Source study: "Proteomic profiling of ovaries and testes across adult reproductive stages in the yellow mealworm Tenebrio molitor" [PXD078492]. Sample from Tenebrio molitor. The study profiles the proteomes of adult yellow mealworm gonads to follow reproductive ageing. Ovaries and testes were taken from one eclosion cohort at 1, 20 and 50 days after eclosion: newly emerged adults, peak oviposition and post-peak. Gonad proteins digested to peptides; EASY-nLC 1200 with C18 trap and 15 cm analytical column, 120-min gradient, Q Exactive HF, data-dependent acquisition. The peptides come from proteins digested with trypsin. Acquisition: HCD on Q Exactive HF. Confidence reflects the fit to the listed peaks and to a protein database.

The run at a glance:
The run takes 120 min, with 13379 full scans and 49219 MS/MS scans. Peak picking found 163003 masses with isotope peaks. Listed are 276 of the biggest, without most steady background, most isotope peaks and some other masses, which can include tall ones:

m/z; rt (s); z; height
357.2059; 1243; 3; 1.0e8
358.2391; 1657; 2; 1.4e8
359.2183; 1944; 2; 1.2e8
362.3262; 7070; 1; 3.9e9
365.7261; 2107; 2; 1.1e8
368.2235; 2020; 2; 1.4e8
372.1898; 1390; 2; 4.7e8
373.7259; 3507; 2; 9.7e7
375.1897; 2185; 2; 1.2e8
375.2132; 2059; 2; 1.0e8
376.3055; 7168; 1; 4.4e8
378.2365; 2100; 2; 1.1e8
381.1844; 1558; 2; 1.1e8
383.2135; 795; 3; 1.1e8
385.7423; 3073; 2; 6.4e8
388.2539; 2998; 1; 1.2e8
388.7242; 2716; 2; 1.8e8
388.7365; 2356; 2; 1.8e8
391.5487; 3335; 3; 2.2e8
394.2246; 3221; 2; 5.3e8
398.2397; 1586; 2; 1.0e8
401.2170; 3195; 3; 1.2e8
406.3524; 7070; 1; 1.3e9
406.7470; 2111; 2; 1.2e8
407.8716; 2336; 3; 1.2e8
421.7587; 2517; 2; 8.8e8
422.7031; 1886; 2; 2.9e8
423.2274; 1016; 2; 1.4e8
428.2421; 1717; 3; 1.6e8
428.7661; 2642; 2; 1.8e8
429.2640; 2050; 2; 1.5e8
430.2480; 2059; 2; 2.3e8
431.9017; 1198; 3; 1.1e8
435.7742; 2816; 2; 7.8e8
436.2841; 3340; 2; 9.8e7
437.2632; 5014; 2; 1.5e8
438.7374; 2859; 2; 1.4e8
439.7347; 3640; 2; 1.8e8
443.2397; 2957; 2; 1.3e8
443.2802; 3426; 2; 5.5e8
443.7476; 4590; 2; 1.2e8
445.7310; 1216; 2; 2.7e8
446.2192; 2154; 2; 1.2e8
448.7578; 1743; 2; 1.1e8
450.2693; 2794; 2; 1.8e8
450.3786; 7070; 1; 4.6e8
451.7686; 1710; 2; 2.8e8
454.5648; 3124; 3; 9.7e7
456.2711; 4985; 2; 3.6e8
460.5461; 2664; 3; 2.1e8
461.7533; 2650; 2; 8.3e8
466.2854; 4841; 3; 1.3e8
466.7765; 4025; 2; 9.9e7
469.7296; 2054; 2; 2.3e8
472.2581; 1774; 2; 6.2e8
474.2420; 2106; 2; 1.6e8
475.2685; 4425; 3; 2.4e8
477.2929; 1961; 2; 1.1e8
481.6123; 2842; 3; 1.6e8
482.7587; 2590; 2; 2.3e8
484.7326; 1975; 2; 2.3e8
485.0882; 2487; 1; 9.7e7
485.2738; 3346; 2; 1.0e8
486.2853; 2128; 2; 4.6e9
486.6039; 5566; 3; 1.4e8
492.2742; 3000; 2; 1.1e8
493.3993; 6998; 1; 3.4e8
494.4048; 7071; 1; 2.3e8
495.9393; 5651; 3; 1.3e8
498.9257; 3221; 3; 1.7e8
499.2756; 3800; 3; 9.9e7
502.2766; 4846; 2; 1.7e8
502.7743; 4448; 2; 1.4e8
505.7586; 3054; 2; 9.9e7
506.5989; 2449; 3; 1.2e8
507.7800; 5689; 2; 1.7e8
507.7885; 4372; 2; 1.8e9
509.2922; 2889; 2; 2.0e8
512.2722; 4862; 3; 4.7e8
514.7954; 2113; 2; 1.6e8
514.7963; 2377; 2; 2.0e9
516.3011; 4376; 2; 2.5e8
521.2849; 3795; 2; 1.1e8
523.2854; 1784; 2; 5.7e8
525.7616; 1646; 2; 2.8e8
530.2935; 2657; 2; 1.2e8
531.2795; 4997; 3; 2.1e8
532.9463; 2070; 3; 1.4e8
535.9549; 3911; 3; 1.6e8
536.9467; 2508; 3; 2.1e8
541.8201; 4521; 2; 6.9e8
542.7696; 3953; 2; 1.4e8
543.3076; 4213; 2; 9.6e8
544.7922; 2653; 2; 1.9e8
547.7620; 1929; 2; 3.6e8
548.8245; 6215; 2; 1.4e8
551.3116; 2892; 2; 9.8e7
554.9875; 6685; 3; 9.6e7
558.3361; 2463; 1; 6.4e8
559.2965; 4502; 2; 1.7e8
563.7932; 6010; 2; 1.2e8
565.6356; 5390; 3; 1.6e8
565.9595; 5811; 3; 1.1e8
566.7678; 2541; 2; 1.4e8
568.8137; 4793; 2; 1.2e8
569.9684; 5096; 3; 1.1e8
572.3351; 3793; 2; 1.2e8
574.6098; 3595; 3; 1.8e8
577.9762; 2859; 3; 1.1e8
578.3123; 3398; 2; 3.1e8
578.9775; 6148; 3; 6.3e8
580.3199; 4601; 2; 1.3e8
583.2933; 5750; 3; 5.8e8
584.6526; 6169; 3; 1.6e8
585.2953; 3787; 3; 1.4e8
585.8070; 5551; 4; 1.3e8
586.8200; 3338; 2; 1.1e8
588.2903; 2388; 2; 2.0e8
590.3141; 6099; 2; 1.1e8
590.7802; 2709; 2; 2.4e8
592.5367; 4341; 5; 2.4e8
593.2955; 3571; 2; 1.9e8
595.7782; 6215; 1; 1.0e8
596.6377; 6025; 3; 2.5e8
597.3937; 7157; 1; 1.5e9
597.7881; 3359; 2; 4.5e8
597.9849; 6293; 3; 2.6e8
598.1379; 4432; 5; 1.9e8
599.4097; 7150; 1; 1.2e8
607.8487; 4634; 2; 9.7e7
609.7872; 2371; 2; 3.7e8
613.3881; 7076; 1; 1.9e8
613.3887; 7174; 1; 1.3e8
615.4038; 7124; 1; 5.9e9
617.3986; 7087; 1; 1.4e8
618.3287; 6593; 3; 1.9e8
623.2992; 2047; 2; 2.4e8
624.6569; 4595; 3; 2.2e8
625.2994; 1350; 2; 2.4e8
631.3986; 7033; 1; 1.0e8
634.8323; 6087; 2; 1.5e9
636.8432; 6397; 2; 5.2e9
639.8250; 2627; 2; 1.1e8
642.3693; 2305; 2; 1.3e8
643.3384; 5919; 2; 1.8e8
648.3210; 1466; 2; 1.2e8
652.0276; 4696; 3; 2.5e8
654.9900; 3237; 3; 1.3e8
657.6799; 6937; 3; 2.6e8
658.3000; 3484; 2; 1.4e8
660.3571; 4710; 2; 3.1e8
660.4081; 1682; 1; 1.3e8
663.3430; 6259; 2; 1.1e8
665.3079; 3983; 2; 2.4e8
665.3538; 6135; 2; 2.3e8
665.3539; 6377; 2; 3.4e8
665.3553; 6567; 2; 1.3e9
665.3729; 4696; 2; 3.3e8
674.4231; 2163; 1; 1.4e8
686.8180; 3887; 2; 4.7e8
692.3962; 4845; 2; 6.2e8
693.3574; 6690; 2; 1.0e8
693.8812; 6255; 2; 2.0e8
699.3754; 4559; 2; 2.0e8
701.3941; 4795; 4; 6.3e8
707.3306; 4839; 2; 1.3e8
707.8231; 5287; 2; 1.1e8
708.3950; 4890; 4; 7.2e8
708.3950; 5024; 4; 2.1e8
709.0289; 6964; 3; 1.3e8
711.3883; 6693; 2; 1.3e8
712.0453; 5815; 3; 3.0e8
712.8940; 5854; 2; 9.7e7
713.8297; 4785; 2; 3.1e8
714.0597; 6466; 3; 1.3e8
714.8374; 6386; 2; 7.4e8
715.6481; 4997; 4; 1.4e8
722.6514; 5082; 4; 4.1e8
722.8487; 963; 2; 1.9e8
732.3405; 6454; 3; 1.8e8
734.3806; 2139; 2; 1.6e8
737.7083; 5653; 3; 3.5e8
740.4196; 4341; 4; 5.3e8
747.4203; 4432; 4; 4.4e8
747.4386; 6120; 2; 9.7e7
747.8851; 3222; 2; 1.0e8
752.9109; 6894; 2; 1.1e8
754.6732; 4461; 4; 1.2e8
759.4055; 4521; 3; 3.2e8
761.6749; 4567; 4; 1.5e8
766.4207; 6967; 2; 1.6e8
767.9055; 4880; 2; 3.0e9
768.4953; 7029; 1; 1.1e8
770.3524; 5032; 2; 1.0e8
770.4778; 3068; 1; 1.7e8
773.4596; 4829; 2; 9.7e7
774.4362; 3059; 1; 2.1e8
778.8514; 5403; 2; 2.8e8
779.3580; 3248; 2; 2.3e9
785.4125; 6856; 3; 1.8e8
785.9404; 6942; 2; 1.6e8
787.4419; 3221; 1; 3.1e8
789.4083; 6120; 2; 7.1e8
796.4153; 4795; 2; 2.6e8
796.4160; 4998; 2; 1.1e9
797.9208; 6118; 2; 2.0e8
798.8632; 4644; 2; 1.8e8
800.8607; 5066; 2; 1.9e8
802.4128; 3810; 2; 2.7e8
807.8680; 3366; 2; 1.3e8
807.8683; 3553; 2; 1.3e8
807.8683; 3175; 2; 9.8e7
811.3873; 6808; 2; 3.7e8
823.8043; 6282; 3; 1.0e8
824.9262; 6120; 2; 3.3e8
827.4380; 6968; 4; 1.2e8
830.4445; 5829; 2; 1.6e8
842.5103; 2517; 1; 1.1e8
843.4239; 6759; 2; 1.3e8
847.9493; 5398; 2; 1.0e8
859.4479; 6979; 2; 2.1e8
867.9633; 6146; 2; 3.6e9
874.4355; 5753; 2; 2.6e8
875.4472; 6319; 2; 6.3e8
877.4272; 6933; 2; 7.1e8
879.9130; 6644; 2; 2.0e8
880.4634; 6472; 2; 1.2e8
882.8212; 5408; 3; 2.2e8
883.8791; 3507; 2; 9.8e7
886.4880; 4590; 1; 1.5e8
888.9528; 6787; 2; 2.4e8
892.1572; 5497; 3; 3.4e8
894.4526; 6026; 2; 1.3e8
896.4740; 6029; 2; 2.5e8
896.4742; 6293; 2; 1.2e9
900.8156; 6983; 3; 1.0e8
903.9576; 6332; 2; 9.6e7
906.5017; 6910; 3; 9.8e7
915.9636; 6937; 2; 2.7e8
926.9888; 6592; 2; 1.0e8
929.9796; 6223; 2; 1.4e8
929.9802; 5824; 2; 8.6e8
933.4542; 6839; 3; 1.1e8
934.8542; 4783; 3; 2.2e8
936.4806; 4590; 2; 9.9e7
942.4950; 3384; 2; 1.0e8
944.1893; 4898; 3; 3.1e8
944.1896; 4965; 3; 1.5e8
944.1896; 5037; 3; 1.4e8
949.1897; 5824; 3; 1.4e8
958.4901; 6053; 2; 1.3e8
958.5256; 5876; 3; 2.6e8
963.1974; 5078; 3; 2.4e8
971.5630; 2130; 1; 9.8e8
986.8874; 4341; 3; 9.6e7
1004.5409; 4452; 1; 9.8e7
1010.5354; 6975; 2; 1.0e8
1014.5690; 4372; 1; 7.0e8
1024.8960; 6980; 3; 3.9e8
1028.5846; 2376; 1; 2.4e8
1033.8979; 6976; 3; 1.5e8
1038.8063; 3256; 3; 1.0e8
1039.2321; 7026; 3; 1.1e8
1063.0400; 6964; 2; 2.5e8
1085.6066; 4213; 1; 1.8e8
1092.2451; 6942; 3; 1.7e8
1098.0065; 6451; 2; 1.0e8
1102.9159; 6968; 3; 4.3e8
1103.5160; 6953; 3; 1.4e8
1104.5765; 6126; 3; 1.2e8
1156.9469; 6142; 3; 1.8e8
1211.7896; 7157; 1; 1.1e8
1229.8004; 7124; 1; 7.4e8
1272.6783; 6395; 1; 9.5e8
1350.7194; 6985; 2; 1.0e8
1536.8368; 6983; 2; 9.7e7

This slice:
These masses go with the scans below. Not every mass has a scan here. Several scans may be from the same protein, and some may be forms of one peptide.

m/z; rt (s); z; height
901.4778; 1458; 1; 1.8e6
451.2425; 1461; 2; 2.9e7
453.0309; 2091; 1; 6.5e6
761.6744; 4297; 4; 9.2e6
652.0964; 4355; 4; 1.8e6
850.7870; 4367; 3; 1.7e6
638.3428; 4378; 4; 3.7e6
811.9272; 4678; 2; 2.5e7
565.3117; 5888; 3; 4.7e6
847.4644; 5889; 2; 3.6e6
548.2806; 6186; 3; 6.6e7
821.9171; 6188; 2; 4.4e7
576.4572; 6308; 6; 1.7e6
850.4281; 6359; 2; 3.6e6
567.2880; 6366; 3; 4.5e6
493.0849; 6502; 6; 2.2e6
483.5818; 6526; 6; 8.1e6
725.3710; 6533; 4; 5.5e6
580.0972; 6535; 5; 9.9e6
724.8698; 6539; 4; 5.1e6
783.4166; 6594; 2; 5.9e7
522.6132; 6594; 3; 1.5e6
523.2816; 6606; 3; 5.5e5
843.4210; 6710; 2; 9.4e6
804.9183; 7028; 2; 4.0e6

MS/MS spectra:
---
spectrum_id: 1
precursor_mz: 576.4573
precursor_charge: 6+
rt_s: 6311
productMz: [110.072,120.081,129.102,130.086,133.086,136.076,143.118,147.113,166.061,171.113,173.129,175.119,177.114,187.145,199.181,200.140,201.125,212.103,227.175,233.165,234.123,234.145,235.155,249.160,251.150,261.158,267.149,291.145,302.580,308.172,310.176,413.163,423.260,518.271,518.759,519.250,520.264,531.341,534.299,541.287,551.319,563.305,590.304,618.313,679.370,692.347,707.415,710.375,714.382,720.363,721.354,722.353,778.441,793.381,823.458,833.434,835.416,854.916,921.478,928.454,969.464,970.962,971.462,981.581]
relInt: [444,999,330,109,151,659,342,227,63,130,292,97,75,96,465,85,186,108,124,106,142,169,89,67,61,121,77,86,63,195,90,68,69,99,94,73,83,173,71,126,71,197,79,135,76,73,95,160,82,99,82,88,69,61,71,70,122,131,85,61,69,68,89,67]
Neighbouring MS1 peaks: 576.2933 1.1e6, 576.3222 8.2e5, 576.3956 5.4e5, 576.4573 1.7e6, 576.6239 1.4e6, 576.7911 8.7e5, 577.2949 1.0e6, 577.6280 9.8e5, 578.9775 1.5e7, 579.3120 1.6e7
What each peak is: {"Imm-H": 110.072, "y1-H2O": 129.102, "y1-NH3": 130.086, "Imm-Y": 136.076, "y1": 147.113, "a2": 199.181, "b2": 227.175, "y2": 234.145, "int(PNIQH)": 590.304, "b12-H2O(2+)": 679.370, "y16(2+)": 970.962, "y16(2+) iso1": 971.462}
Peptide candidates:
- LIPNIQHMLSDIHSYLNEDHIHTREPDSK picked at isotope +1: about even

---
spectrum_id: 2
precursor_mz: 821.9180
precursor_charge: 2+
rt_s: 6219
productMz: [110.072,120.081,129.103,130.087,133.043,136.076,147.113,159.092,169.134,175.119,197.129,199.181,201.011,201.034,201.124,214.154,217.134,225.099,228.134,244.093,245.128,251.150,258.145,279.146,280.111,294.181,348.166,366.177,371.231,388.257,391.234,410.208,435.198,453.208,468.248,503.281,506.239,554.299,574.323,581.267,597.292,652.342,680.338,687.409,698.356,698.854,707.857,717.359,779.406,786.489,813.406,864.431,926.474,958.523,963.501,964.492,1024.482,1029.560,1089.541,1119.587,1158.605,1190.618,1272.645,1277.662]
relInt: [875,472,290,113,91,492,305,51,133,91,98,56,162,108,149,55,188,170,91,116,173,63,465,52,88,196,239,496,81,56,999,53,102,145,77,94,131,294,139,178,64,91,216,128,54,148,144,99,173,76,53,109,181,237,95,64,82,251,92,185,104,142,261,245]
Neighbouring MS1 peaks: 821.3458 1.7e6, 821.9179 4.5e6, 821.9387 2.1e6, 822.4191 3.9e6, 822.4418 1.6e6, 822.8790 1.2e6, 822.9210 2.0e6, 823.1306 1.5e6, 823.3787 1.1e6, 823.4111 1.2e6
What each peak is: {"Imm-H": 110.072, "Imm-F": 120.081, "y1-H2O": 129.103, "y1-NH3": 130.087, "Imm-Y": 136.076, "y1": 147.113, "a2": 201.124, "int(PF-CO)": 217.134, "int(HS)": 225.099, "int(AGV)": 228.134, "int(PF)": 245.128, "int(IH)": 251.150, "y2": 294.181, "b3-H2O": 348.166, "b3": 366.177, "y3": 391.234, "int(VFY)": 410.208, "b4-H2O": 435.198, "b4": 453.208, "b5-H2O": 506.239, "y4": 554.299, "b6": 581.267, "a7": 652.342, "b7": 680.338, "y12-H2O(2+)": 698.854, "y12(2+)": 707.857, "y5": 717.359, "b8": 779.406, "precursor-NH3(2+)": 813.406, "y6": 864.431, "b9": 926.474, "y7": 963.501, "b10": 1089.541, "y9": 1119.587, "y10": 1190.618, "y11": 1277.662}
Peptide candidates:
- DIHSAGVVFYYPFK: almost certain

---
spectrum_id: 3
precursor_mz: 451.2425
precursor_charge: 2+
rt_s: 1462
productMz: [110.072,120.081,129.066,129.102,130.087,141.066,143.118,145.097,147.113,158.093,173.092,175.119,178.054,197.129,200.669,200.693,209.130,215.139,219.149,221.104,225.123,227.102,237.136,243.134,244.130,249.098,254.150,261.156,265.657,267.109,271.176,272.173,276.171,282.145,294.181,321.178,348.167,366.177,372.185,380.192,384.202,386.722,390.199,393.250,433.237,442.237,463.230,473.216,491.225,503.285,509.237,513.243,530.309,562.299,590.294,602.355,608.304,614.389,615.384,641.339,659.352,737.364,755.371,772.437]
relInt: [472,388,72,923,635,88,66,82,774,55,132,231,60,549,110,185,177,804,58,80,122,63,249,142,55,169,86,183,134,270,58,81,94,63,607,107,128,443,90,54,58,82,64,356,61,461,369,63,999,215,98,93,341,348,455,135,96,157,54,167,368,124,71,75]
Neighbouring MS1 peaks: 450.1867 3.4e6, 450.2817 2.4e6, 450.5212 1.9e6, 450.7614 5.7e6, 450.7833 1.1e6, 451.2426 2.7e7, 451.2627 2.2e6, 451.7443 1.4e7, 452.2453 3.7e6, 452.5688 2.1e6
What each peak is: {"Imm-H": 110.072, "Imm-F": 120.081, "y1-H2O": 129.102, "y1-NH3": 130.087, "y1": 147.113, "a2": 215.139, "b2-H2O": 225.123, "int(HV)": 237.136, "b2": 243.134, "int(EH-H2O)": 249.098, "y4(2+)": 265.657, "int(EH)": 267.109, "y2-H2O": 276.171, "y2": 294.181, "y5-H2O(2+)": 321.178, "int(EHV-H2O)": 348.167, "int(EHV)": 366.177, "int(LEH)": 380.192, "int(HVF)": 384.202, "y6(2+)": 386.722, "y3": 393.250, "precursor-H2O(2+)": 442.237, "b4-H2O": 491.225, "b4": 509.237, "int(EHVF)": 513.243, "y4": 530.309, "b5-H2O": 590.294, "b5": 608.304, "y5-H2O": 641.339, "y5": 659.352, "b6-H2O": 737.364, "b6": 755.371, "y6": 772.437}
Peptide candidates:
- ELEHVFK: almost certain

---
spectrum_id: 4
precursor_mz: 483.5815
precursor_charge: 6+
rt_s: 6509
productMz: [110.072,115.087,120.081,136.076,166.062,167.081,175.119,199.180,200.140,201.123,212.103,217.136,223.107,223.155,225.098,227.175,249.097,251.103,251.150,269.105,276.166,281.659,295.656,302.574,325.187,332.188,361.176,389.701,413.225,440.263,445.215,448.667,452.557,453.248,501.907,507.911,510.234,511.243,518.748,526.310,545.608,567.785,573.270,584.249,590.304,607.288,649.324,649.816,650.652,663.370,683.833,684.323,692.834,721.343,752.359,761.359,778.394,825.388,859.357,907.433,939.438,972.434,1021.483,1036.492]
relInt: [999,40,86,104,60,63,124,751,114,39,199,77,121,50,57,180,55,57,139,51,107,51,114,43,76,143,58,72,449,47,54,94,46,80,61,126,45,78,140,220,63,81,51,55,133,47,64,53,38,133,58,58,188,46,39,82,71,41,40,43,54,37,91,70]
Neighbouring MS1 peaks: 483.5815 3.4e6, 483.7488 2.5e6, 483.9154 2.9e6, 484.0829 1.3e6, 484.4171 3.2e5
What each peak is: {"Imm-H": 110.072, "Imm-Y": 136.076, "y1": 175.119, "a2": 199.180, "int(LS)": 201.123, "int(PN)": 212.103, "int(SY-CO)": 223.107, "int(IH-CO)": 223.155, "int(HS)": 225.098, "b2": 227.175, "int(SY)": 251.103, "int(IH)": 251.150, "int(HM)": 269.105, "y2": 276.166, "int(IPN)": 325.187, "y5(2+)": 332.188, "y6(2+)": 389.701, "y3": 413.225, "y7-H2O(2+)": 445.215, "int(PNIQ)": 453.248, "y12(3+)": 507.911, "y8(2+)": 511.243, "y4": 526.310, "y13(3+)": 545.608, "y9(2+)": 567.785, "int(PNIQH)": 590.304, "y10(2+)": 649.324, "y16(3+)": 650.652, "y5": 663.370, "y11-H2O(2+)": 683.833, "y11-NH3(2+)": 684.323, "y11(2+)": 692.834, "int(PNIQHM)": 721.343, "y12-H2O(2+)": 752.359, "y12(2+)": 761.359, "y6": 778.394, "y7": 907.433, "y8": 1021.483}
Peptide candidates:
- LIPNIQHMLSDIHSYLNEDHIHTR: almost certain

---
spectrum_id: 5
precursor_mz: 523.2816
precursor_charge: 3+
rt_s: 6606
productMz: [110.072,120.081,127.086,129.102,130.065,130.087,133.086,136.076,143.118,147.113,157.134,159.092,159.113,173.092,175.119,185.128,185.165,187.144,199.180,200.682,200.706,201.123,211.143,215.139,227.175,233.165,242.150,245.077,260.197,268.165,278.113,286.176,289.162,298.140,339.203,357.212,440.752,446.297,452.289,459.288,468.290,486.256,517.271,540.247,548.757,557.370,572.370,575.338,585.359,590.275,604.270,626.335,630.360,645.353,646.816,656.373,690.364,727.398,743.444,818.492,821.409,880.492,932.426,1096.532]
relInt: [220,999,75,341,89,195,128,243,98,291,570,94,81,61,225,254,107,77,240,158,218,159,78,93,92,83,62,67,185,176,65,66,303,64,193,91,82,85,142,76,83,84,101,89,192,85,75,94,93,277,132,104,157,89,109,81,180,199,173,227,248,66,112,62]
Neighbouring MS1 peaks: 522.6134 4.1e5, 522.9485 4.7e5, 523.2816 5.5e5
What each peak is: {"Imm-F": 120.081, "y1-H2O": 129.102, "y1-NH3": 130.087, "y1": 147.113, "a2": 157.134, "b2": 185.128, "y4-NH3(2+)": 215.139, "y2": 260.197, "int(IAT-H2O)": 268.165, "int(IAT)": 286.176, "b4-H2O": 339.203, "b4": 357.212, "y4": 446.297, "b5-H2O": 452.289, "y5": 575.338, "y6": 690.364, "y7": 821.409, "y9": 1096.532}
Peptide candidates:
- AIATIFQMDESVLK picked at isotope +2: almost certain

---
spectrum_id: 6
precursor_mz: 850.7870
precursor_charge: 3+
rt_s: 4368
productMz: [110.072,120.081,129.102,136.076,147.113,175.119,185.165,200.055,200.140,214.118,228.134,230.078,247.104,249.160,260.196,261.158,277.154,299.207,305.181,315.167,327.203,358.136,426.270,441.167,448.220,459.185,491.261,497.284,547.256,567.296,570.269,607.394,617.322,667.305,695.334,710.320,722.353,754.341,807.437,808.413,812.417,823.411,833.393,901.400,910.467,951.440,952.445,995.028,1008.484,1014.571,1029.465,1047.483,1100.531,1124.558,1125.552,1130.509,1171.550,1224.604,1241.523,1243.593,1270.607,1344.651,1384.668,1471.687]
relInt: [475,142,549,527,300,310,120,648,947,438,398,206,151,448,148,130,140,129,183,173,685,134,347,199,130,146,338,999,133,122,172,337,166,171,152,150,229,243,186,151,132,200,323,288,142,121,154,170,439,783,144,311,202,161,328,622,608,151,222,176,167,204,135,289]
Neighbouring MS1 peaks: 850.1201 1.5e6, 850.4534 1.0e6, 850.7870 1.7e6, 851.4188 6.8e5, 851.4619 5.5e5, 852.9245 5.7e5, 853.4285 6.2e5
What each peak is: {"Imm-H": 110.072, "y1-H2O": 129.102, "Imm-Y": 136.076, "y1": 147.113, "a2": 249.160, "y2": 260.196, "b2": 277.154, "b4": 448.220, "y5": 607.394}
Peptide candidates:
- LYNGILNHVQEHEAHSVPLHLK picked at isotope +2: more likely than not

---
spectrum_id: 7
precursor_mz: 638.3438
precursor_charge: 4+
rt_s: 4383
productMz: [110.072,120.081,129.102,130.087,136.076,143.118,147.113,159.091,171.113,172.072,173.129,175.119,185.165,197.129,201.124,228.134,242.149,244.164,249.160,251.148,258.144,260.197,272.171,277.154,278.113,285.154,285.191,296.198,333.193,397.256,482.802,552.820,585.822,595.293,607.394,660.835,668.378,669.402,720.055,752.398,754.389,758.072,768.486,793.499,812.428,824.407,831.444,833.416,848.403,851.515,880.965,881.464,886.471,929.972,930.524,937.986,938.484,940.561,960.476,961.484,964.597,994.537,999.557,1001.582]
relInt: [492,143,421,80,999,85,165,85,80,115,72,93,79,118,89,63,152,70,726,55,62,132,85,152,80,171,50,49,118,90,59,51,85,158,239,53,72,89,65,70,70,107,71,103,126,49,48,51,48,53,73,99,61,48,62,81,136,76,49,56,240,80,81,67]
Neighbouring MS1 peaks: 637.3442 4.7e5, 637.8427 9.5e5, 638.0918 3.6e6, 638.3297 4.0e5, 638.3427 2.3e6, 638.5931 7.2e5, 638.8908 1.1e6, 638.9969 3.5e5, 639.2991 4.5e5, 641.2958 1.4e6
What each peak is: {"Imm-H": 110.072, "y1-H2O": 129.102, "y1-NH3": 130.087, "Imm-Y": 136.076, "int(GI-CO)": 143.118, "y1": 147.113, "int(GI)": 171.113, "int(NG)": 172.072, "int(VP)": 197.129, "int(LN)": 228.134, "a2": 249.160, "int(LH)": 251.148, "y2": 260.197, "b2": 277.154, "int(YN)": 278.113, "int(NGI)": 285.154, "y3": 397.256, "y5": 607.394, "y19(3+)": 720.055, "y13-NH3(2+)": 754.389, "y20(3+)": 758.072, "y7": 793.499, "y14(2+)": 812.428, "y15(2+)": 880.965, "y15(2+) iso1": 881.464, "y16(2+)": 937.986, "y16(2+) iso1": 938.484, "y17(2+)": 994.537, "y9": 1001.582}
Peptide candidates:
- LYNGILNHVQEHEAHSVPLHLK picked at isotope +2: highly likely

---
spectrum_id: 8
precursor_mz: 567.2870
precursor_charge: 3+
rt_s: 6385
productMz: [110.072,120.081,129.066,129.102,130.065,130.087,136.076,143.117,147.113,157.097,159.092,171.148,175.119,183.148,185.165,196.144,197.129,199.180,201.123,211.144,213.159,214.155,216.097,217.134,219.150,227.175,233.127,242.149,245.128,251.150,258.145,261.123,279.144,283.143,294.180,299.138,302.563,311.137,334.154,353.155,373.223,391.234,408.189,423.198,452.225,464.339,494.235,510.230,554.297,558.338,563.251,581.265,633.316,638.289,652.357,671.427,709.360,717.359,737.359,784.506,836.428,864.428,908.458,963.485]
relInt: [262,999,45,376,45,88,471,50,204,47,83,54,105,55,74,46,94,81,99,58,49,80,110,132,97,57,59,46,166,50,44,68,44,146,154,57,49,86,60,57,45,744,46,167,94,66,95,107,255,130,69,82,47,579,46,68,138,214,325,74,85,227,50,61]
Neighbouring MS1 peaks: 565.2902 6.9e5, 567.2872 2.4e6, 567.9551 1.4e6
Against scan 2, the neutral mass is about 57.02 Da heavier. The peaks in common include that scan's y1, y2, y3, y4, y5 and y6. Shifted by that mass: scan 2's b3 to 423.198, b4 to 510.230, b6 to 638.289, b7 to 737.359, b8 to 836.428.
What each peak is: {"Imm-H": 110.072, "Imm-F": 120.081, "int(AG)": 129.066, "y1-H2O": 129.102, "y1-NH3": 130.087, "Imm-Y": 136.076, "y1": 147.113, "int(GV)": 157.097, "int(SAG)": 216.097, "int(PF-CO)": 217.134, "int(YP-CO)": 233.127, "int(PF)": 245.128, "int(IH)": 251.150, "a2": 258.145, "int(YP)": 261.123, "int(FY-CO)": 283.143, "y2": 294.180, "int(FY)": 311.137, "int(HSAG)": 353.155, "y3-H2O": 373.223, "y3": 391.234, "int(YPF)": 408.189, "b3": 423.198, "b4": 510.230, "y4": 554.297, "b5-H2O": 563.251, "b5": 581.265, "b6": 638.289, "a7": 709.360, "y5": 717.359, "b7": 737.359, "b8": 836.428, "y6": 864.428}
Peptide candidates:
- (+57.02)-DIHSAGVVFYYPFK: about even
- DIH(+57.02)SAGVVFYYPFK: less likely
- D(+57.02)IHSAGVVFYYPFK: less likely

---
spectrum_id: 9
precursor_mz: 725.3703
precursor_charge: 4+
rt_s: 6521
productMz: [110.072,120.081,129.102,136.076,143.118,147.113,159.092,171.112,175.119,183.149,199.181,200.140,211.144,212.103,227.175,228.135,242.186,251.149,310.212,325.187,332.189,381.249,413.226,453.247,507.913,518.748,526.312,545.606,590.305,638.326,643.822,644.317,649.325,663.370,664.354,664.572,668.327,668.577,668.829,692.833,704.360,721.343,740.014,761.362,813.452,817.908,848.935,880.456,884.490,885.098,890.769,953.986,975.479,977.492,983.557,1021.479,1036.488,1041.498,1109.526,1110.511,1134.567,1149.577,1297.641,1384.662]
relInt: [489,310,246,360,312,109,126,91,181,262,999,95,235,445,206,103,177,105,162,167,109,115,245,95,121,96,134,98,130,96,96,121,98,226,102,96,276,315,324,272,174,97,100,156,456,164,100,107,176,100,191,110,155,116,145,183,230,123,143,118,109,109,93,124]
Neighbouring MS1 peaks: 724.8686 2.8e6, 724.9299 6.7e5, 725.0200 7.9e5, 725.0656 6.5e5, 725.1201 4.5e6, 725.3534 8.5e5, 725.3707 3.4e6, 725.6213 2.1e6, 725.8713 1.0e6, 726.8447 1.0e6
What each peak is: {"Imm-H": 110.072, "Imm-Y": 136.076, "y1": 175.119, "int(IP-CO)": 183.149, "a2": 199.181, "int(NI-CO)": 200.140, "int(IP)": 211.144, "int(PN)": 212.103, "b2": 227.175, "int(NI)": 228.135, "int(IH)": 251.149, "int(IPN)": 325.187, "y5(2+)": 332.189, "y3": 413.226, "int(PNIQ)": 453.247, "y12(3+)": 507.913, "y4": 526.312, "y13(3+)": 545.606, "int(PNIQH)": 590.305, "y10(2+)": 649.325, "y5": 663.370, "y22(4+)": 668.327, "y22(4+) iso1": 668.577, "y22(4+) iso2": 668.829, "y11(2+)": 692.833, "int(PNIQHM)": 721.343, "y18(3+)": 740.014, "y12(2+)": 761.362, "y13(2+)": 817.908, "y22(3+)": 890.769, "y16(2+)": 975.479, "y8": 1021.479, "y18(2+)": 1109.526, "y9": 1134.567, "y10": 1297.641, "y11": 1384.662}
Peptide candidates:
- LIPNIQHMLSDIHSYLNEDHIHTR picked at isotope +2: almost certain

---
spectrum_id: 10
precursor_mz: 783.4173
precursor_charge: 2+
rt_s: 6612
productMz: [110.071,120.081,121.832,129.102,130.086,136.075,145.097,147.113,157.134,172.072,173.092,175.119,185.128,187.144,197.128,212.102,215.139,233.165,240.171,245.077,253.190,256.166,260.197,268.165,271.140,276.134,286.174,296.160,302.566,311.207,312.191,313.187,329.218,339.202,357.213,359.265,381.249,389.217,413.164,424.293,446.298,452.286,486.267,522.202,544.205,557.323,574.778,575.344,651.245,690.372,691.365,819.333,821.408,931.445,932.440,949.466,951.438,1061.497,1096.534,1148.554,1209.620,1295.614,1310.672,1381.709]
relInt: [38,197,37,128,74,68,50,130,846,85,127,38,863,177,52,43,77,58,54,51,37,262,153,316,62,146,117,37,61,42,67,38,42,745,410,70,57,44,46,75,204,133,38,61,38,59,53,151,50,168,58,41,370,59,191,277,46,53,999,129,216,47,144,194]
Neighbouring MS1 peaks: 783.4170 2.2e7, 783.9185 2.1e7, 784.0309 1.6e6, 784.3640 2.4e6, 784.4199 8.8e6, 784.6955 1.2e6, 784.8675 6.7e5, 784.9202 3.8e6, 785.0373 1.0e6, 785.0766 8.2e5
What each peak is: {"Imm-F": 120.081, "y1-H2O": 129.102, "y1-NH3": 130.086, "int(AT-CO)": 145.097, "y1": 147.113, "a2": 157.134, "int(AT)": 173.092, "b2": 185.128, "int(TI-CO)": 187.144, "int(TI-H2O)": 197.128, "int(TI)": 215.139, "int(DE)": 245.077, "b3": 256.166, "y2": 260.197, "int(IAT-H2O)": 268.165, "int(FQ)": 276.134, "int(IAT)": 286.174, "a4": 329.218, "b4-H2O": 339.202, "b4": 357.213, "y3": 359.265, "int(IFQ)": 389.217, "y4": 446.298, "b5-H2O": 452.286, "int(FQMD)": 522.202, "y5": 575.344, "y6": 690.372, "y7": 821.408, "y8-NH3": 932.440, "y8": 949.466, "y9": 1096.534, "y10": 1209.620, "y11": 1310.672, "y12": 1381.709}
Peptide candidates:
- AIATIFQMDESVLK: almost certain

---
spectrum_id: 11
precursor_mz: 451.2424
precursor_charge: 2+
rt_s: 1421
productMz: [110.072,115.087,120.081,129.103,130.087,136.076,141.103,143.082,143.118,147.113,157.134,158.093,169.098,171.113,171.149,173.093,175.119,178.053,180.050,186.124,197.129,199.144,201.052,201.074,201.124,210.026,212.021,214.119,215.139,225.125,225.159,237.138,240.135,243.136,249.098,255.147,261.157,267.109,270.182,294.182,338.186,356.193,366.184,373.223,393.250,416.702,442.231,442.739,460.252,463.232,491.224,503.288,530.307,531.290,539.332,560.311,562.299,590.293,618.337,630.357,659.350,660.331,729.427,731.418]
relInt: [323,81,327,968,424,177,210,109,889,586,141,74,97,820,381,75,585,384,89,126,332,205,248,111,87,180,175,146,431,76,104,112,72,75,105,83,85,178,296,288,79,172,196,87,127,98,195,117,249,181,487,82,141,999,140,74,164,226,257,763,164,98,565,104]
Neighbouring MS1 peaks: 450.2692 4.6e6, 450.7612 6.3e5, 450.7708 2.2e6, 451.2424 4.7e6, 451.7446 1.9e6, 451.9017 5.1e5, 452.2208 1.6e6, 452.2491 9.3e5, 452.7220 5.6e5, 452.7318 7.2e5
The same precursor as scan 3. The peaks in common include scan 3's b2, y1, y2, y3, y4 and y5.
What each peak is: {"Imm-H": 110.072, "Imm-F": 120.081, "y1-H2O": 129.103, "y1-NH3": 130.087, "y1": 147.113, "a2": 215.139, "b2-H2O": 225.125, "b2": 243.136, "y2": 294.182, "y3": 393.250, "b4-H2O": 491.224, "y4": 530.307, "b5-H2O": 590.293, "y5": 659.350}
Peptide candidates:
- ELEHVFK: almost certain
Further peaks fit a co-eluting peptide: AVVVASPTR, 2+, precursor 450.27. Ions: b2 171.113, y1 175.119, b3 270.182, y3 373.223, y4 460.252, y5 531.290, y6 630.357, y7 729.427

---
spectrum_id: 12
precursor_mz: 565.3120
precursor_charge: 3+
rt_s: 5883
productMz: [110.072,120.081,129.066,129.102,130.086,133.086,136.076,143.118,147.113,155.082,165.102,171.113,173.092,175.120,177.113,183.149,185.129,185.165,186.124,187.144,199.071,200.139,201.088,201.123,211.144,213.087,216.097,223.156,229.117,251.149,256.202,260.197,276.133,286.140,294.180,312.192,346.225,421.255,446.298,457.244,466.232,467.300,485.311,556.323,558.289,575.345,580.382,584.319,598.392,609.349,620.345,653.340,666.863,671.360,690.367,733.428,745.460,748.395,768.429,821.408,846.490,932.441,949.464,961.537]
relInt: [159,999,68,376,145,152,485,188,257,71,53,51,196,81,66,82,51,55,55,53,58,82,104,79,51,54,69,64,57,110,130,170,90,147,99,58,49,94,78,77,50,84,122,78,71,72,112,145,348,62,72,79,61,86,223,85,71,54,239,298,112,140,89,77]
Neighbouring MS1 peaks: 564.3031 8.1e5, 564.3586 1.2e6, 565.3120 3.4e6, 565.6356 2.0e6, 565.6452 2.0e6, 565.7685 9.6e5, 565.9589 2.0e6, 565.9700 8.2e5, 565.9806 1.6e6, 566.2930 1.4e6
Against scan 10, the neutral mass is about 128.09 Da heavier. The peaks in common include scan 10's y1, y2, y4, y5, y6, y7 and y8. Moved by the same mass: that scan's b4 to 485.311 (b5 here).
What each peak is: {"Imm-F": 120.081, "y1-H2O": 129.102, "y1-NH3": 130.086, "y1": 147.113, "int(AT-H2O)": 155.082, "int(AT)": 173.092, "int(AI)": 185.129, "b2": 200.139, "y2": 260.197, "int(FQ)": 276.133, "y4": 446.298, "y8-H2O(2+)": 466.232, "b5-H2O": 467.300, "b5": 485.311, "y5": 575.345, "b6-H2O": 580.382, "b6": 598.392, "y6": 690.367, "b7": 745.460, "y7": 821.408, "y8-NH3": 932.441, "y8": 949.464}
Peptide candidates:
- KAIATIFQMDESVLK: almost certain

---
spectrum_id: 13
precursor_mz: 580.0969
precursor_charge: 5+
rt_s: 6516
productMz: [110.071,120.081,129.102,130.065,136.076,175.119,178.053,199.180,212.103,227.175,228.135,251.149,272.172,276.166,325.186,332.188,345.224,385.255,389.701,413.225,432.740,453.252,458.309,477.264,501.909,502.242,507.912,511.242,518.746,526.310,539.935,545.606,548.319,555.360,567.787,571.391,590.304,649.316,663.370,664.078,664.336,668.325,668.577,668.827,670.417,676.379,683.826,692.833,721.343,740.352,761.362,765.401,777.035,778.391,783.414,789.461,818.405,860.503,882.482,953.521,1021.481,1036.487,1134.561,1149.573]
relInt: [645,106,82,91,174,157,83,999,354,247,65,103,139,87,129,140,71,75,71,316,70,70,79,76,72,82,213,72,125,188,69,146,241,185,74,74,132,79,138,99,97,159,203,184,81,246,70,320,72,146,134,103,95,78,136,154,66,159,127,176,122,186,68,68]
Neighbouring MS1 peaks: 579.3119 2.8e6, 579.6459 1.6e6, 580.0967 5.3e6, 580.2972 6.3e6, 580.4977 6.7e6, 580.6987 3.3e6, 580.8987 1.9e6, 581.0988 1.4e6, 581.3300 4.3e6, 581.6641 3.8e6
The same neutral mass as scan 4, at another charge and at about the same time. Shared peaks include that scan's y8, y8(2+), y9(2+), y10(2+), y11(2+), y12(2+), y12(3+) and y13(3+).
What each peak is: {"Imm-H": 110.071, "Imm-Y": 136.076, "y1": 175.119, "a2": 199.180, "int(PN)": 212.103, "b2": 227.175, "int(NI)": 228.135, "int(IH)": 251.149, "y2": 276.166, "int(IPN)": 325.186, "y5(2+)": 332.188, "y6(2+)": 389.701, "y3": 413.225, "y8-H2O(2+)": 502.242, "y12(3+)": 507.912, "y8(2+)": 511.242, "y4": 526.310, "y13(3+)": 545.606, "y9(2+)": 567.787, "int(PNIQH)": 590.304, "y10(2+)": 649.316, "y5": 663.370, "y11-H2O(2+)": 683.826, "y11(2+)": 692.833, "int(PNIQHM)": 721.343, "y12(2+)": 761.362, "y6": 778.391, "y8": 1021.481, "y9": 1134.561}
Peptide candidates:
- LIPNIQHMLSDIHSYLNEDHIHTR: almost certain

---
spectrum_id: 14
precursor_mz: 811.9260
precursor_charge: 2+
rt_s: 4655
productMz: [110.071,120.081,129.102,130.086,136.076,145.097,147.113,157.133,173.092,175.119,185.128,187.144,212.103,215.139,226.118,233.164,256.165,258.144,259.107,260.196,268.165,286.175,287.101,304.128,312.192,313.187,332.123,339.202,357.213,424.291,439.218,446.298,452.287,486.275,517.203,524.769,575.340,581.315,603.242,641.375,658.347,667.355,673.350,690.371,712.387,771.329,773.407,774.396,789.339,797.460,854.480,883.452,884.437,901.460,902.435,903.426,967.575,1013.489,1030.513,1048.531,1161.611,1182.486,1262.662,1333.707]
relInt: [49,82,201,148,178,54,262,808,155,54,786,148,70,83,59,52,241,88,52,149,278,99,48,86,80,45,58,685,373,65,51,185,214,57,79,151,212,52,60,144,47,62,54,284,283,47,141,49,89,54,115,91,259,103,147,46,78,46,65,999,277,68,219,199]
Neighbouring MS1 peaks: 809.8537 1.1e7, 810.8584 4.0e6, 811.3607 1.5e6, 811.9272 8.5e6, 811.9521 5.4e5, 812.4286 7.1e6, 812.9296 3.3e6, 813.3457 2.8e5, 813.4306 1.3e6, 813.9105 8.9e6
What each peak is: none
Peptide candidates: unknown

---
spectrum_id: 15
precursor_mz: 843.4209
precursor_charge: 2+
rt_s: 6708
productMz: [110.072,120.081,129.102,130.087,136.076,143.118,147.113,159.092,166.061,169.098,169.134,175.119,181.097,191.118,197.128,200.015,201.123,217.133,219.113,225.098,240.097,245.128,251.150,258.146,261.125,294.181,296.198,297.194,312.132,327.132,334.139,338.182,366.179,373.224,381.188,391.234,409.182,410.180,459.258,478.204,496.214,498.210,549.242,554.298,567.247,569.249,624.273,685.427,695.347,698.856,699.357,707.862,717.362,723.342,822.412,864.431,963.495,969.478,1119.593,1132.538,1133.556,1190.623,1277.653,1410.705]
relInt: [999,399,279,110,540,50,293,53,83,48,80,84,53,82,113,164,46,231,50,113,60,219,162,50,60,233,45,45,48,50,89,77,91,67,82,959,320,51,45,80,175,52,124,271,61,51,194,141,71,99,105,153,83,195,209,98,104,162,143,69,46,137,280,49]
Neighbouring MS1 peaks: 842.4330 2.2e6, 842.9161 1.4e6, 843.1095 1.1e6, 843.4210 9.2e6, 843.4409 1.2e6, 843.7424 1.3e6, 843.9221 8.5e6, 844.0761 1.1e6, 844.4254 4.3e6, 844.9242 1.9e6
Compared with scan 2, the neutral mass is about 43.01 Da heavier. Shared peaks include that scan's y4, y5, y6, y7, y9, y10, y11 and y12(2+). Shifted by that mass: scan 2's b3 to 409.182, b4 to 496.214, b6 to 624.273, b7 to 723.342, b8 to 822.412.
What each peak is: {"Imm-H": 110.072, "Imm-F": 120.081, "y1-H2O": 129.102, "y1-NH3": 130.087, "Imm-Y": 136.076, "y1": 147.113, "int(PF-CO)": 217.133, "int(HS)": 225.098, "int(PF)": 245.128, "int(IH)": 251.150, "int(YP)": 261.125, "y2": 294.181, "int(YY)": 327.132, "int(IHS)": 338.182, "y3-H2O": 373.224, "a3": 381.188, "y3": 391.234, "b3": 409.182, "b4-H2O": 478.204, "b4": 496.214, "b5-H2O": 549.242, "y4": 554.298, "b5": 567.247, "b6": 624.273, "a7": 695.347, "y12-H2O(2+)": 698.856, "y12-NH3(2+)": 699.357, "y12(2+)": 707.862, "y5": 717.362, "b7": 723.342, "b8": 822.412, "y6": 864.431, "y7": 963.495, "b9": 969.478, "y9": 1119.593, "b10": 1132.538, "y10": 1190.623, "y11": 1277.653}
Peptide candidates:
- (+43.01)-DIHSAGVVFYYPFK: highly likely

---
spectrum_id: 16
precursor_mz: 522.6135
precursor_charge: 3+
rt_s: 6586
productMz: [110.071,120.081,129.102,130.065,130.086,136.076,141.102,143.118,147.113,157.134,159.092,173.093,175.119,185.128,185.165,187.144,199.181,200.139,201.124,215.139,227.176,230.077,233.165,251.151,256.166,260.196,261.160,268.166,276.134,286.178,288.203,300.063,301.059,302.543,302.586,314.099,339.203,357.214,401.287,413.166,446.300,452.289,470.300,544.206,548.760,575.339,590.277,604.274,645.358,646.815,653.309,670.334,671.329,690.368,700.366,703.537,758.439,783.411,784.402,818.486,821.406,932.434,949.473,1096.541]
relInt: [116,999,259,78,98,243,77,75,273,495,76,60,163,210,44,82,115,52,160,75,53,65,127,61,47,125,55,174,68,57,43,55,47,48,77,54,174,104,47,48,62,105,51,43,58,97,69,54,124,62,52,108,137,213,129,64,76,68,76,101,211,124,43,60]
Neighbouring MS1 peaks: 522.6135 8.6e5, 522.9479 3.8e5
Same neutral mass as scan 10, at another charge and at about the same time. Shared peaks include scan 10's y1, y2, y4, y5, y6, y7, y8 and y9.
What each peak is: {"Imm-F": 120.081, "y1-H2O": 129.102, "y1-NH3": 130.086, "y1": 147.113, "a2": 157.134, "int(AT)": 173.093, "b2": 185.128, "y4-NH3(2+)": 215.139, "int(IF-CO)": 233.165, "b3": 256.166, "y2": 260.196, "int(IF)": 261.160, "int(IAT-H2O)": 268.166, "int(FQ)": 276.134, "int(IAT)": 286.178, "b4-H2O": 339.203, "b4": 357.214, "y4": 446.300, "b5-H2O": 452.289, "b5": 470.300, "y5": 575.339, "y6": 690.368, "y7": 821.406, "y8-NH3": 932.434, "y8": 949.473, "y9": 1096.541}
Peptide candidates:
- AIATIFQMDESVLK: almost certain

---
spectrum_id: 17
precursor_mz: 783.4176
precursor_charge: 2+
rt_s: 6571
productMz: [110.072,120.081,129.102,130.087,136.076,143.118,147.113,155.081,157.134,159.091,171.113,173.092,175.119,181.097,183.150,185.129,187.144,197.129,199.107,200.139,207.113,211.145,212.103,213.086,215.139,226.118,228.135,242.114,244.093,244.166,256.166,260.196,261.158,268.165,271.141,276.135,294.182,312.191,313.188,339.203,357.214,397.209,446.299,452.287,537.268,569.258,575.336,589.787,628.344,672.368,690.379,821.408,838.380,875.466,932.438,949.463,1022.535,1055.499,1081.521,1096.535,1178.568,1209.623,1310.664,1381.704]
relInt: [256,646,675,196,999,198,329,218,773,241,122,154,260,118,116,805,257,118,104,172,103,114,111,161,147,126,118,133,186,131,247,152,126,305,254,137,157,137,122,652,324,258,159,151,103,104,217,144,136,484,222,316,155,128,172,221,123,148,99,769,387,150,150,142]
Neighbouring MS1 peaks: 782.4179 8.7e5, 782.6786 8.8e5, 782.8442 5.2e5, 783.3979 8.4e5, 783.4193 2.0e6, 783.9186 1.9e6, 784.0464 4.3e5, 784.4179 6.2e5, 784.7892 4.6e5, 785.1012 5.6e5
The same precursor as scan 10. Shared peaks include scan 10's y4, y5, y7, y8, y9, y10, y11 and y12.
What each peak is: {"Imm-F": 120.081, "y1-H2O": 129.102, "y1-NH3": 130.087, "y1": 147.113, "int(AT-H2O)": 155.081, "a2": 157.134, "int(AT)": 173.092, "b2": 185.129, "int(TI-CO)": 187.144, "int(TI-H2O)": 197.129, "int(TI)": 215.139, "b3": 256.166, "y2": 260.196, "int(IF)": 261.158, "int(FQ)": 276.135, "b4-H2O": 339.203, "b4": 357.214, "y4": 446.299, "b5-H2O": 452.287, "y5": 575.336, "y7": 821.408, "y8-NH3": 932.438, "y8": 949.463, "y9": 1096.535, "y10": 1209.623, "y11": 1310.664, "y12": 1381.704}
Peptide candidates:
- AIATIFQMDESVLK: almost certain

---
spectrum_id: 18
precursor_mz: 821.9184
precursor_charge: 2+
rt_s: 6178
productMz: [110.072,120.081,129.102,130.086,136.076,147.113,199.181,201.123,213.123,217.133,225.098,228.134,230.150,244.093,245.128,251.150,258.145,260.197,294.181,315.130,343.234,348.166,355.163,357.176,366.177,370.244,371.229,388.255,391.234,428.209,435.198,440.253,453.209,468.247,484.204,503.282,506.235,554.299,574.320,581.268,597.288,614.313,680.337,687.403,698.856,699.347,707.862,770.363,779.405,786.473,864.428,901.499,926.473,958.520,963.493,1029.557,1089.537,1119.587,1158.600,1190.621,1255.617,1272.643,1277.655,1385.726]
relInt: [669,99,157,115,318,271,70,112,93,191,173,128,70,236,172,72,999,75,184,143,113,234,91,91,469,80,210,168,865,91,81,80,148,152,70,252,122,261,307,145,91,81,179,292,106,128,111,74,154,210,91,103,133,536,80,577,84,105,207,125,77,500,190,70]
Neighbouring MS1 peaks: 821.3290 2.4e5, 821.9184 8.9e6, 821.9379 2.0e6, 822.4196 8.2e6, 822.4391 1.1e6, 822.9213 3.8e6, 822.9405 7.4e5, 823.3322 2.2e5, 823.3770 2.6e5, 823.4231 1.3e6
Same precursor as scan 2. Shared peaks include scan 2's y3, y4, y6, y7, y9, y10, y11 and y12(2+).
What each peak is: {"Imm-H": 110.072, "Imm-F": 120.081, "y1-H2O": 129.102, "y1-NH3": 130.086, "Imm-Y": 136.076, "y1": 147.113, "a2": 201.123, "int(PF-CO)": 217.133, "int(HS)": 225.098, "int(AGV)": 228.134, "int(PF)": 245.128, "int(IH)": 251.150, "y2": 294.181, "b3-H2O": 348.166, "b3": 366.177, "y3": 391.234, "b4-H2O": 435.198, "b4": 453.209, "b5-H2O": 506.235, "y4": 554.299, "b6": 581.268, "b7": 680.337, "y12-H2O(2+)": 698.856, "y12-NH3(2+)": 699.347, "y12(2+)": 707.862, "b8": 779.405, "y6": 864.428, "b9": 926.473, "y7": 963.493, "b10": 1089.537, "y9": 1119.587, "y10": 1190.621, "y11": 1277.655}
Peptide candidates:
- DIHSAGVVFYYPFK: almost certain
Further peaks fit a co-eluting peptide: SGLINEAGDVLADQIK, 2+, precursor 821.94. Ions: b3 258.145, y2 260.197, b4 371.229, y3 388.255, y4 503.282, y5 574.320, b6 614.313, y6 687.403, y7 786.473, y8 901.499, y9 958.520, y10 1029.557, y11 1158.600, b13 1255.617, y12 1272.643, y13 1385.726

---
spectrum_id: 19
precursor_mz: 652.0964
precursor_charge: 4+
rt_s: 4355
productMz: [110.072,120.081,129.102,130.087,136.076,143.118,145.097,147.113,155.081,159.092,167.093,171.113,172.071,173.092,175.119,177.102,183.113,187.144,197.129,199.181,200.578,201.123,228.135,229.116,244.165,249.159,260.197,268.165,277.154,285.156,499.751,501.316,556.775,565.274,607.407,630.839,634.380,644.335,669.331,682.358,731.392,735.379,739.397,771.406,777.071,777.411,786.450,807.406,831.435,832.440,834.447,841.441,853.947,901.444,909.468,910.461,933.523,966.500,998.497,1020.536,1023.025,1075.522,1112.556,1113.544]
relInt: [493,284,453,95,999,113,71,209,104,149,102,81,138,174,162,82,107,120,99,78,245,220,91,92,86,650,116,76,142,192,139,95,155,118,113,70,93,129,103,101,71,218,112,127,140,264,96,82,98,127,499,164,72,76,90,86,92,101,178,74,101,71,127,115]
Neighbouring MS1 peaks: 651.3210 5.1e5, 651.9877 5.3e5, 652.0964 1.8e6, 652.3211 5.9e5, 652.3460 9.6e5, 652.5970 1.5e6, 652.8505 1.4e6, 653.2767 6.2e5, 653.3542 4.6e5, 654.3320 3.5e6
What each peak is: {"Imm-H": 110.072, "y1-H2O": 129.102, "y1-NH3": 130.087, "Imm-Y": 136.076, "y1": 147.113, "a2": 249.159, "y2": 260.197, "b2": 277.154, "int(NGI)": 285.156, "y17(3+)": 682.358, "b7-NH3": 771.406, "y20(3+)": 777.071, "y20(3+) iso1": 777.411, "y21(3+)": 831.435, "y15(2+)": 909.468, "y16(2+)": 966.500, "y17(2+)": 1023.025}
Peptide candidates:
- LYNGILNH(+57.02)VQEHEAHSVPLHLK: less likely
- LYNGILNHVQEHEAH(+57.02)SVPLHLK: less likely
- LYNGILNHVQEH(+57.02)EAHSVPLHLK: less likely
- LYNGILNHVQEHEAHSVPLH(+57.02)LK: less likely

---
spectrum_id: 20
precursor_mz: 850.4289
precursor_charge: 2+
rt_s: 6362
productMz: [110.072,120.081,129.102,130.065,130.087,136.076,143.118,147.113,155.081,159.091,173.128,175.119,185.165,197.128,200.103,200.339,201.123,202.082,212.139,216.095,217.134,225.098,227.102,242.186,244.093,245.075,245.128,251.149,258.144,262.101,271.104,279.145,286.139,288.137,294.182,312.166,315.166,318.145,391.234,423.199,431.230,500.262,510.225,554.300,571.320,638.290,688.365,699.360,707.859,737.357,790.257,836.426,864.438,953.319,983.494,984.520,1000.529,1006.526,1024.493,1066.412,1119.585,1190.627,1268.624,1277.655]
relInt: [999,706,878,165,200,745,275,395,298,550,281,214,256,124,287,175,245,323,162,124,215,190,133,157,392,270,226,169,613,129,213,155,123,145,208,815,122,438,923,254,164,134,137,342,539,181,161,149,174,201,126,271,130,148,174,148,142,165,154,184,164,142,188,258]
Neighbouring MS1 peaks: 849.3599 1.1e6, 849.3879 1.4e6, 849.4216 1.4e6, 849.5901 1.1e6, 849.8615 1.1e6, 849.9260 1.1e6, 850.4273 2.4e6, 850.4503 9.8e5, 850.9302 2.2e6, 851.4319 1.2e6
What each peak is: {"Imm-H": 110.072, "Imm-F": 120.081, "y1-H2O": 129.102, "y1-NH3": 130.087, "Imm-Y": 136.076, "y1": 147.113, "int(PF-CO)": 217.134, "int(HS)": 225.098, "int(PF)": 245.128, "int(IH)": 251.149, "a2": 258.144, "b2": 286.139, "y2": 294.182, "int(SAGV)": 315.166, "y3": 391.234, "b3": 423.199, "b4": 510.225, "y4": 554.300, "b6": 638.290, "y12(2+)": 707.859, "b7": 737.357, "b8": 836.426, "y6": 864.438, "b9": 983.494, "y9": 1119.585, "y10": 1190.627, "y11": 1277.655}
Peptide candidates:
- D(+57.02)IHSAGVVFYYPFK: about even
- (+57.02)-DIHSAGVVFYYPFK: less likely

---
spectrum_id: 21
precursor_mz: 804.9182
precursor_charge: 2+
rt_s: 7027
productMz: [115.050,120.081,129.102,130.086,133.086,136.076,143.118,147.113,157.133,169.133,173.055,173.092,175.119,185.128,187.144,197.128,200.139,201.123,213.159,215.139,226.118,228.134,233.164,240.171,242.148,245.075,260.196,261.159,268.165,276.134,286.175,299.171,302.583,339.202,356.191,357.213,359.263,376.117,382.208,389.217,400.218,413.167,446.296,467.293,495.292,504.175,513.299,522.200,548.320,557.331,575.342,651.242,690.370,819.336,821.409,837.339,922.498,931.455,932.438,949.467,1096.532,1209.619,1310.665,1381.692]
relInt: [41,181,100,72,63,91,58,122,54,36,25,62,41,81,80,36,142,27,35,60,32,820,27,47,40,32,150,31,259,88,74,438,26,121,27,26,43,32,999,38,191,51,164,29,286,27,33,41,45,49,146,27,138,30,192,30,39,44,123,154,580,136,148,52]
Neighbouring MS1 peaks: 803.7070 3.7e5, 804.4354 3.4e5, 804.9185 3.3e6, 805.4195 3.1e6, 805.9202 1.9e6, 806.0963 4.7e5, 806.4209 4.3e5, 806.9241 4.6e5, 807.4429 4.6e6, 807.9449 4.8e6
Relative to scan 17, this peptide measures about 43.00 Da heavier. Shared peaks include that scan's y4, y5, y7, y8, y9, y10, y11 and y12. Shifted by that mass: that scan's b2 to 228.134, b3 to 299.171, b4 to 400.218.
What each peak is: {"b1": 115.050, "Imm-F": 120.081, "y1-H2O": 129.102, "y1-NH3": 130.086, "y1": 147.113, "int(IA-CO)": 157.133, "int(AT)": 173.092, "int(IA)": 185.128, "int(TI-CO)": 187.144, "int(TI-H2O)": 197.128, "a2": 200.139, "int(VL)": 213.159, "int(TI)": 215.139, "b2": 228.134, "int(IF-CO)": 233.164, "int(DE)": 245.075, "y2": 260.196, "int(IF)": 261.159, "int(IAT-H2O)": 268.165, "int(FQ)": 276.134, "int(IAT)": 286.175, "b3": 299.171, "y3": 359.263, "int(MDE)": 376.117, "b4-H2O": 382.208, "int(IFQ)": 389.217, "b4": 400.218, "y4": 446.296, "b5-H2O": 495.292, "int(QMDE)": 504.175, "b5": 513.299, "int(FQMD)": 522.200, "y5-H2O": 557.331, "y5": 575.342, "y6": 690.370, "y7": 821.409, "y8-H2O": 931.455, "y8-NH3": 932.438, "y8": 949.467, "y9": 1096.532, "y10": 1209.619, "y11": 1310.665, "y12": 1381.692}
Peptide candidates:
- (+43.01)-AIATIFQMDESVLK: highly likely

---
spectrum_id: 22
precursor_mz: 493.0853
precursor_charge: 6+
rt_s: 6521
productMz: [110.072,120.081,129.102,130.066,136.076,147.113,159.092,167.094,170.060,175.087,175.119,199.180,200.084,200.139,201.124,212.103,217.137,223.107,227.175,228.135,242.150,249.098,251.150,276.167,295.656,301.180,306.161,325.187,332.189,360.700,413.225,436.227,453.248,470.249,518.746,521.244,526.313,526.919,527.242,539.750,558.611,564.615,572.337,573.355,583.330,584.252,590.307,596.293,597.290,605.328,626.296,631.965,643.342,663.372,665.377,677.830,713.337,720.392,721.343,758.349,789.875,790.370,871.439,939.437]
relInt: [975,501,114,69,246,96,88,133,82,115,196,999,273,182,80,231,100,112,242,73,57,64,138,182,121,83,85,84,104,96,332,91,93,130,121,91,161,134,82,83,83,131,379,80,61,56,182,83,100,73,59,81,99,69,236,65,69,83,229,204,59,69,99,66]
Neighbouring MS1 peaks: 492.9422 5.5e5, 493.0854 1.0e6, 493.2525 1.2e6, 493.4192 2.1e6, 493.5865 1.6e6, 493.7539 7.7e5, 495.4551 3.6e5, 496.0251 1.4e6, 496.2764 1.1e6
What each peak is: {"Imm-H": 110.072, "Imm-Y": 136.076, "y1": 175.119, "a2": 199.180, "int(NI-CO)": 200.139, "int(LS)": 201.124, "int(PN)": 212.103, "b2": 227.175, "int(NI)": 228.135, "int(IQ)": 242.150, "int(IH)": 251.150, "y2": 276.167, "int(IPN)": 325.187, "y5(2+)": 360.700, "int(PNIQ)": 453.248, "y3": 470.249, "y12(3+)": 526.919, "y8(2+)": 539.750, "y13(3+)": 564.615, "y4": 583.330, "int(PNIQH)": 590.307, "y9(2+)": 596.293, "y15(3+)": 631.965, "y10(2+)": 677.830, "y17(3+)": 713.337, "y5": 720.392, "y11(2+)": 721.343, "y12(2+)": 789.875, "y12(2+) iso1": 790.370}
Peptide candidates:
- LIPNIQHMLSDIHSYLNEDHIH(+57.02)TR: less likely
- LIPNIQHMLSDIHSYLNEDH(+57.02)IHTR: less likely
- LIPNIQHMLSDIHSYLNE(+57.02)DHIHTR: less likely
- LIPNIQHMLSDIHSYLNED(+57.02)HIHTR: less likely

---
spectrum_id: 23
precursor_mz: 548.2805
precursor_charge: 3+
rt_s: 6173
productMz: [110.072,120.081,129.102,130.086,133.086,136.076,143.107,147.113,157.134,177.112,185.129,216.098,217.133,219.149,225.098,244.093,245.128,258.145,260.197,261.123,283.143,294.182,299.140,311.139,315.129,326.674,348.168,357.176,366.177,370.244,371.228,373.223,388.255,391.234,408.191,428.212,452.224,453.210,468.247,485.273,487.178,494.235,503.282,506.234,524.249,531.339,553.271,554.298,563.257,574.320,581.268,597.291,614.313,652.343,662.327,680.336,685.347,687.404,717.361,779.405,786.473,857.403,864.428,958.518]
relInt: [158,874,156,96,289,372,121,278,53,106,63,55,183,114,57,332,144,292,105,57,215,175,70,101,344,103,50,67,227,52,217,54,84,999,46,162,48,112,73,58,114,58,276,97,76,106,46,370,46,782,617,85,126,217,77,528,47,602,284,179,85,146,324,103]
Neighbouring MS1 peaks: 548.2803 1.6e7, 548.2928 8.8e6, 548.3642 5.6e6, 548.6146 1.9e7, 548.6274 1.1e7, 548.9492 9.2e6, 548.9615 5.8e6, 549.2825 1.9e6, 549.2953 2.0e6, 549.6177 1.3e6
The same neutral mass as scan 2, in a different charge state. The peaks in common include that scan's b7, b8, y1, y2, y3, y4, y5 and y6.
What each peak is: {"Imm-H": 110.072, "Imm-F": 120.081, "y1-H2O": 129.102, "y1-NH3": 130.086, "Imm-Y": 136.076, "y1": 147.113, "int(SAG)": 216.098, "int(PF-CO)": 217.133, "int(HS)": 225.098, "int(PF)": 245.128, "int(YP)": 261.123, "int(FY-CO)": 283.143, "y2": 294.182, "int(FY)": 311.139, "b3-H2O": 348.168, "b3": 366.177, "y3-H2O": 373.223, "y3": 391.234, "int(YPF)": 408.191, "b4": 453.210, "b5-H2O": 506.234, "b5": 524.249, "a6": 553.271, "y4": 554.298, "b6-H2O": 563.257, "b6": 581.268, "a7": 652.343, "b7-H2O": 662.327, "b7": 680.336, "y5": 717.361, "b8": 779.405, "y6": 864.428}
Peptide candidates:
- DIHSAGVVFYYPFK: almost certain
Further peaks fit a co-eluting peptide: SGLINEAGDVLADQIK, 3+, precursor 548.29. Ions: b3 258.145, y2 260.197, b4 371.228, y3 388.255, b5 485.273, y4 503.282, y5 574.320, b6 614.313, b7 685.347, y6 687.404, y7 786.473, b9 857.403, y9 958.518

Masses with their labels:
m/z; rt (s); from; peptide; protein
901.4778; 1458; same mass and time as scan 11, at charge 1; ELEHVFK; Vitellogenin domain-containing protein (A0A8J6H863)
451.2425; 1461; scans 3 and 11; ELEHVFK; Vitellogenin domain-containing protein (A0A8J6H863)
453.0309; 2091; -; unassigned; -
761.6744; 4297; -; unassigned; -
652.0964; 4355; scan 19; LYNGILNH(+57.02)VQEHEAHSVPLHLK (only a guess); Vitellogenin domain-containing protein (A0A8J6H863), if the peptide is right
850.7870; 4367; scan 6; LYNGILNHVQEHEAHSVPLHLK picked at isotope +2 (uncertain); Vitellogenin domain-containing protein (A0A8J6H863), if the peptide is right
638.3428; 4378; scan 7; LYNGILNHVQEHEAHSVPLHLK picked at isotope +2; Vitellogenin domain-containing protein (A0A8J6H863)
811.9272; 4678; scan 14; unassigned; -
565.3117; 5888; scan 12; KAIATIFQMDESVLK; Vitellogenin domain-containing protein (A0A8J6H863)
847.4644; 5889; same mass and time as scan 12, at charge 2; KAIATIFQMDESVLK; Vitellogenin domain-containing protein (A0A8J6H863)
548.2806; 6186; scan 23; DIHSAGVVFYYPFK; Vitellogenin domain-containing protein (A0A8J6H863)
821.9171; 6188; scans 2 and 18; DIHSAGVVFYYPFK; Vitellogenin domain-containing protein (A0A8J6H863)
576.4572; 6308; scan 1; LIPNIQHMLSDIHSYLNEDHIHTREPDSK picked at isotope +1 (uncertain); Vitellogenin domain-containing protein (A0A8J6H863), if the peptide is right
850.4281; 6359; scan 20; D(+57.02)IHSAGVVFYYPFK (only a guess); Vitellogenin domain-containing protein (A0A8J6H863), if the peptide is right
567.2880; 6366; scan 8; (+57.02)-DIHSAGVVFYYPFK (uncertain); Vitellogenin domain-containing protein (A0A8J6H863), if the peptide is right
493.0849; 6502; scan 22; LIPNIQHMLSDIHSYLNEDHIH(+57.02)TR (only a guess); Vitellogenin domain-containing protein (A0A8J6H863), if the peptide is right
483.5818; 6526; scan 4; LIPNIQHMLSDIHSYLNEDHIHTR; Vitellogenin domain-containing protein (A0A8J6H863)
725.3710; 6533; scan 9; LIPNIQHMLSDIHSYLNEDHIHTR picked at isotope +2; Vitellogenin domain-containing protein (A0A8J6H863)
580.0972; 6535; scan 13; LIPNIQHMLSDIHSYLNEDHIHTR; Vitellogenin domain-containing protein (A0A8J6H863)
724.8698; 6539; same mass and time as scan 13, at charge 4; LIPNIQHMLSDIHSYLNEDHIHTR; Vitellogenin domain-containing protein (A0A8J6H863)
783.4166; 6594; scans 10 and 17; AIATIFQMDESVLK; Vitellogenin domain-containing protein (A0A8J6H863)
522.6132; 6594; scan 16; AIATIFQMDESVLK; Vitellogenin domain-containing protein (A0A8J6H863)
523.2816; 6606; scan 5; AIATIFQMDESVLK picked at isotope +2; Vitellogenin domain-containing protein (A0A8J6H863)
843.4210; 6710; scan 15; (+43.01)-DIHSAGVVFYYPFK; Vitellogenin domain-containing protein (A0A8J6H863)
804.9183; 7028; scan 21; (+43.01)-AIATIFQMDESVLK; Vitellogenin domain-containing protein (A0A8J6H863)

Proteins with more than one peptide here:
- Scans 2, 3, 4, 5, 7, 9, 10, 11, 12, 13, 15, 16, 17, 18, 21 and 23: 6 peptides of Vitellogenin domain-containing protein (GEV33_012923, A0A8J6H863). These scans cover residues 1494-1522, 1549-1563, 1652-1665 and 1730-1753 of its 4800 residues. Scans 1, 6, 8, 19, 20 and 22 may belong here too.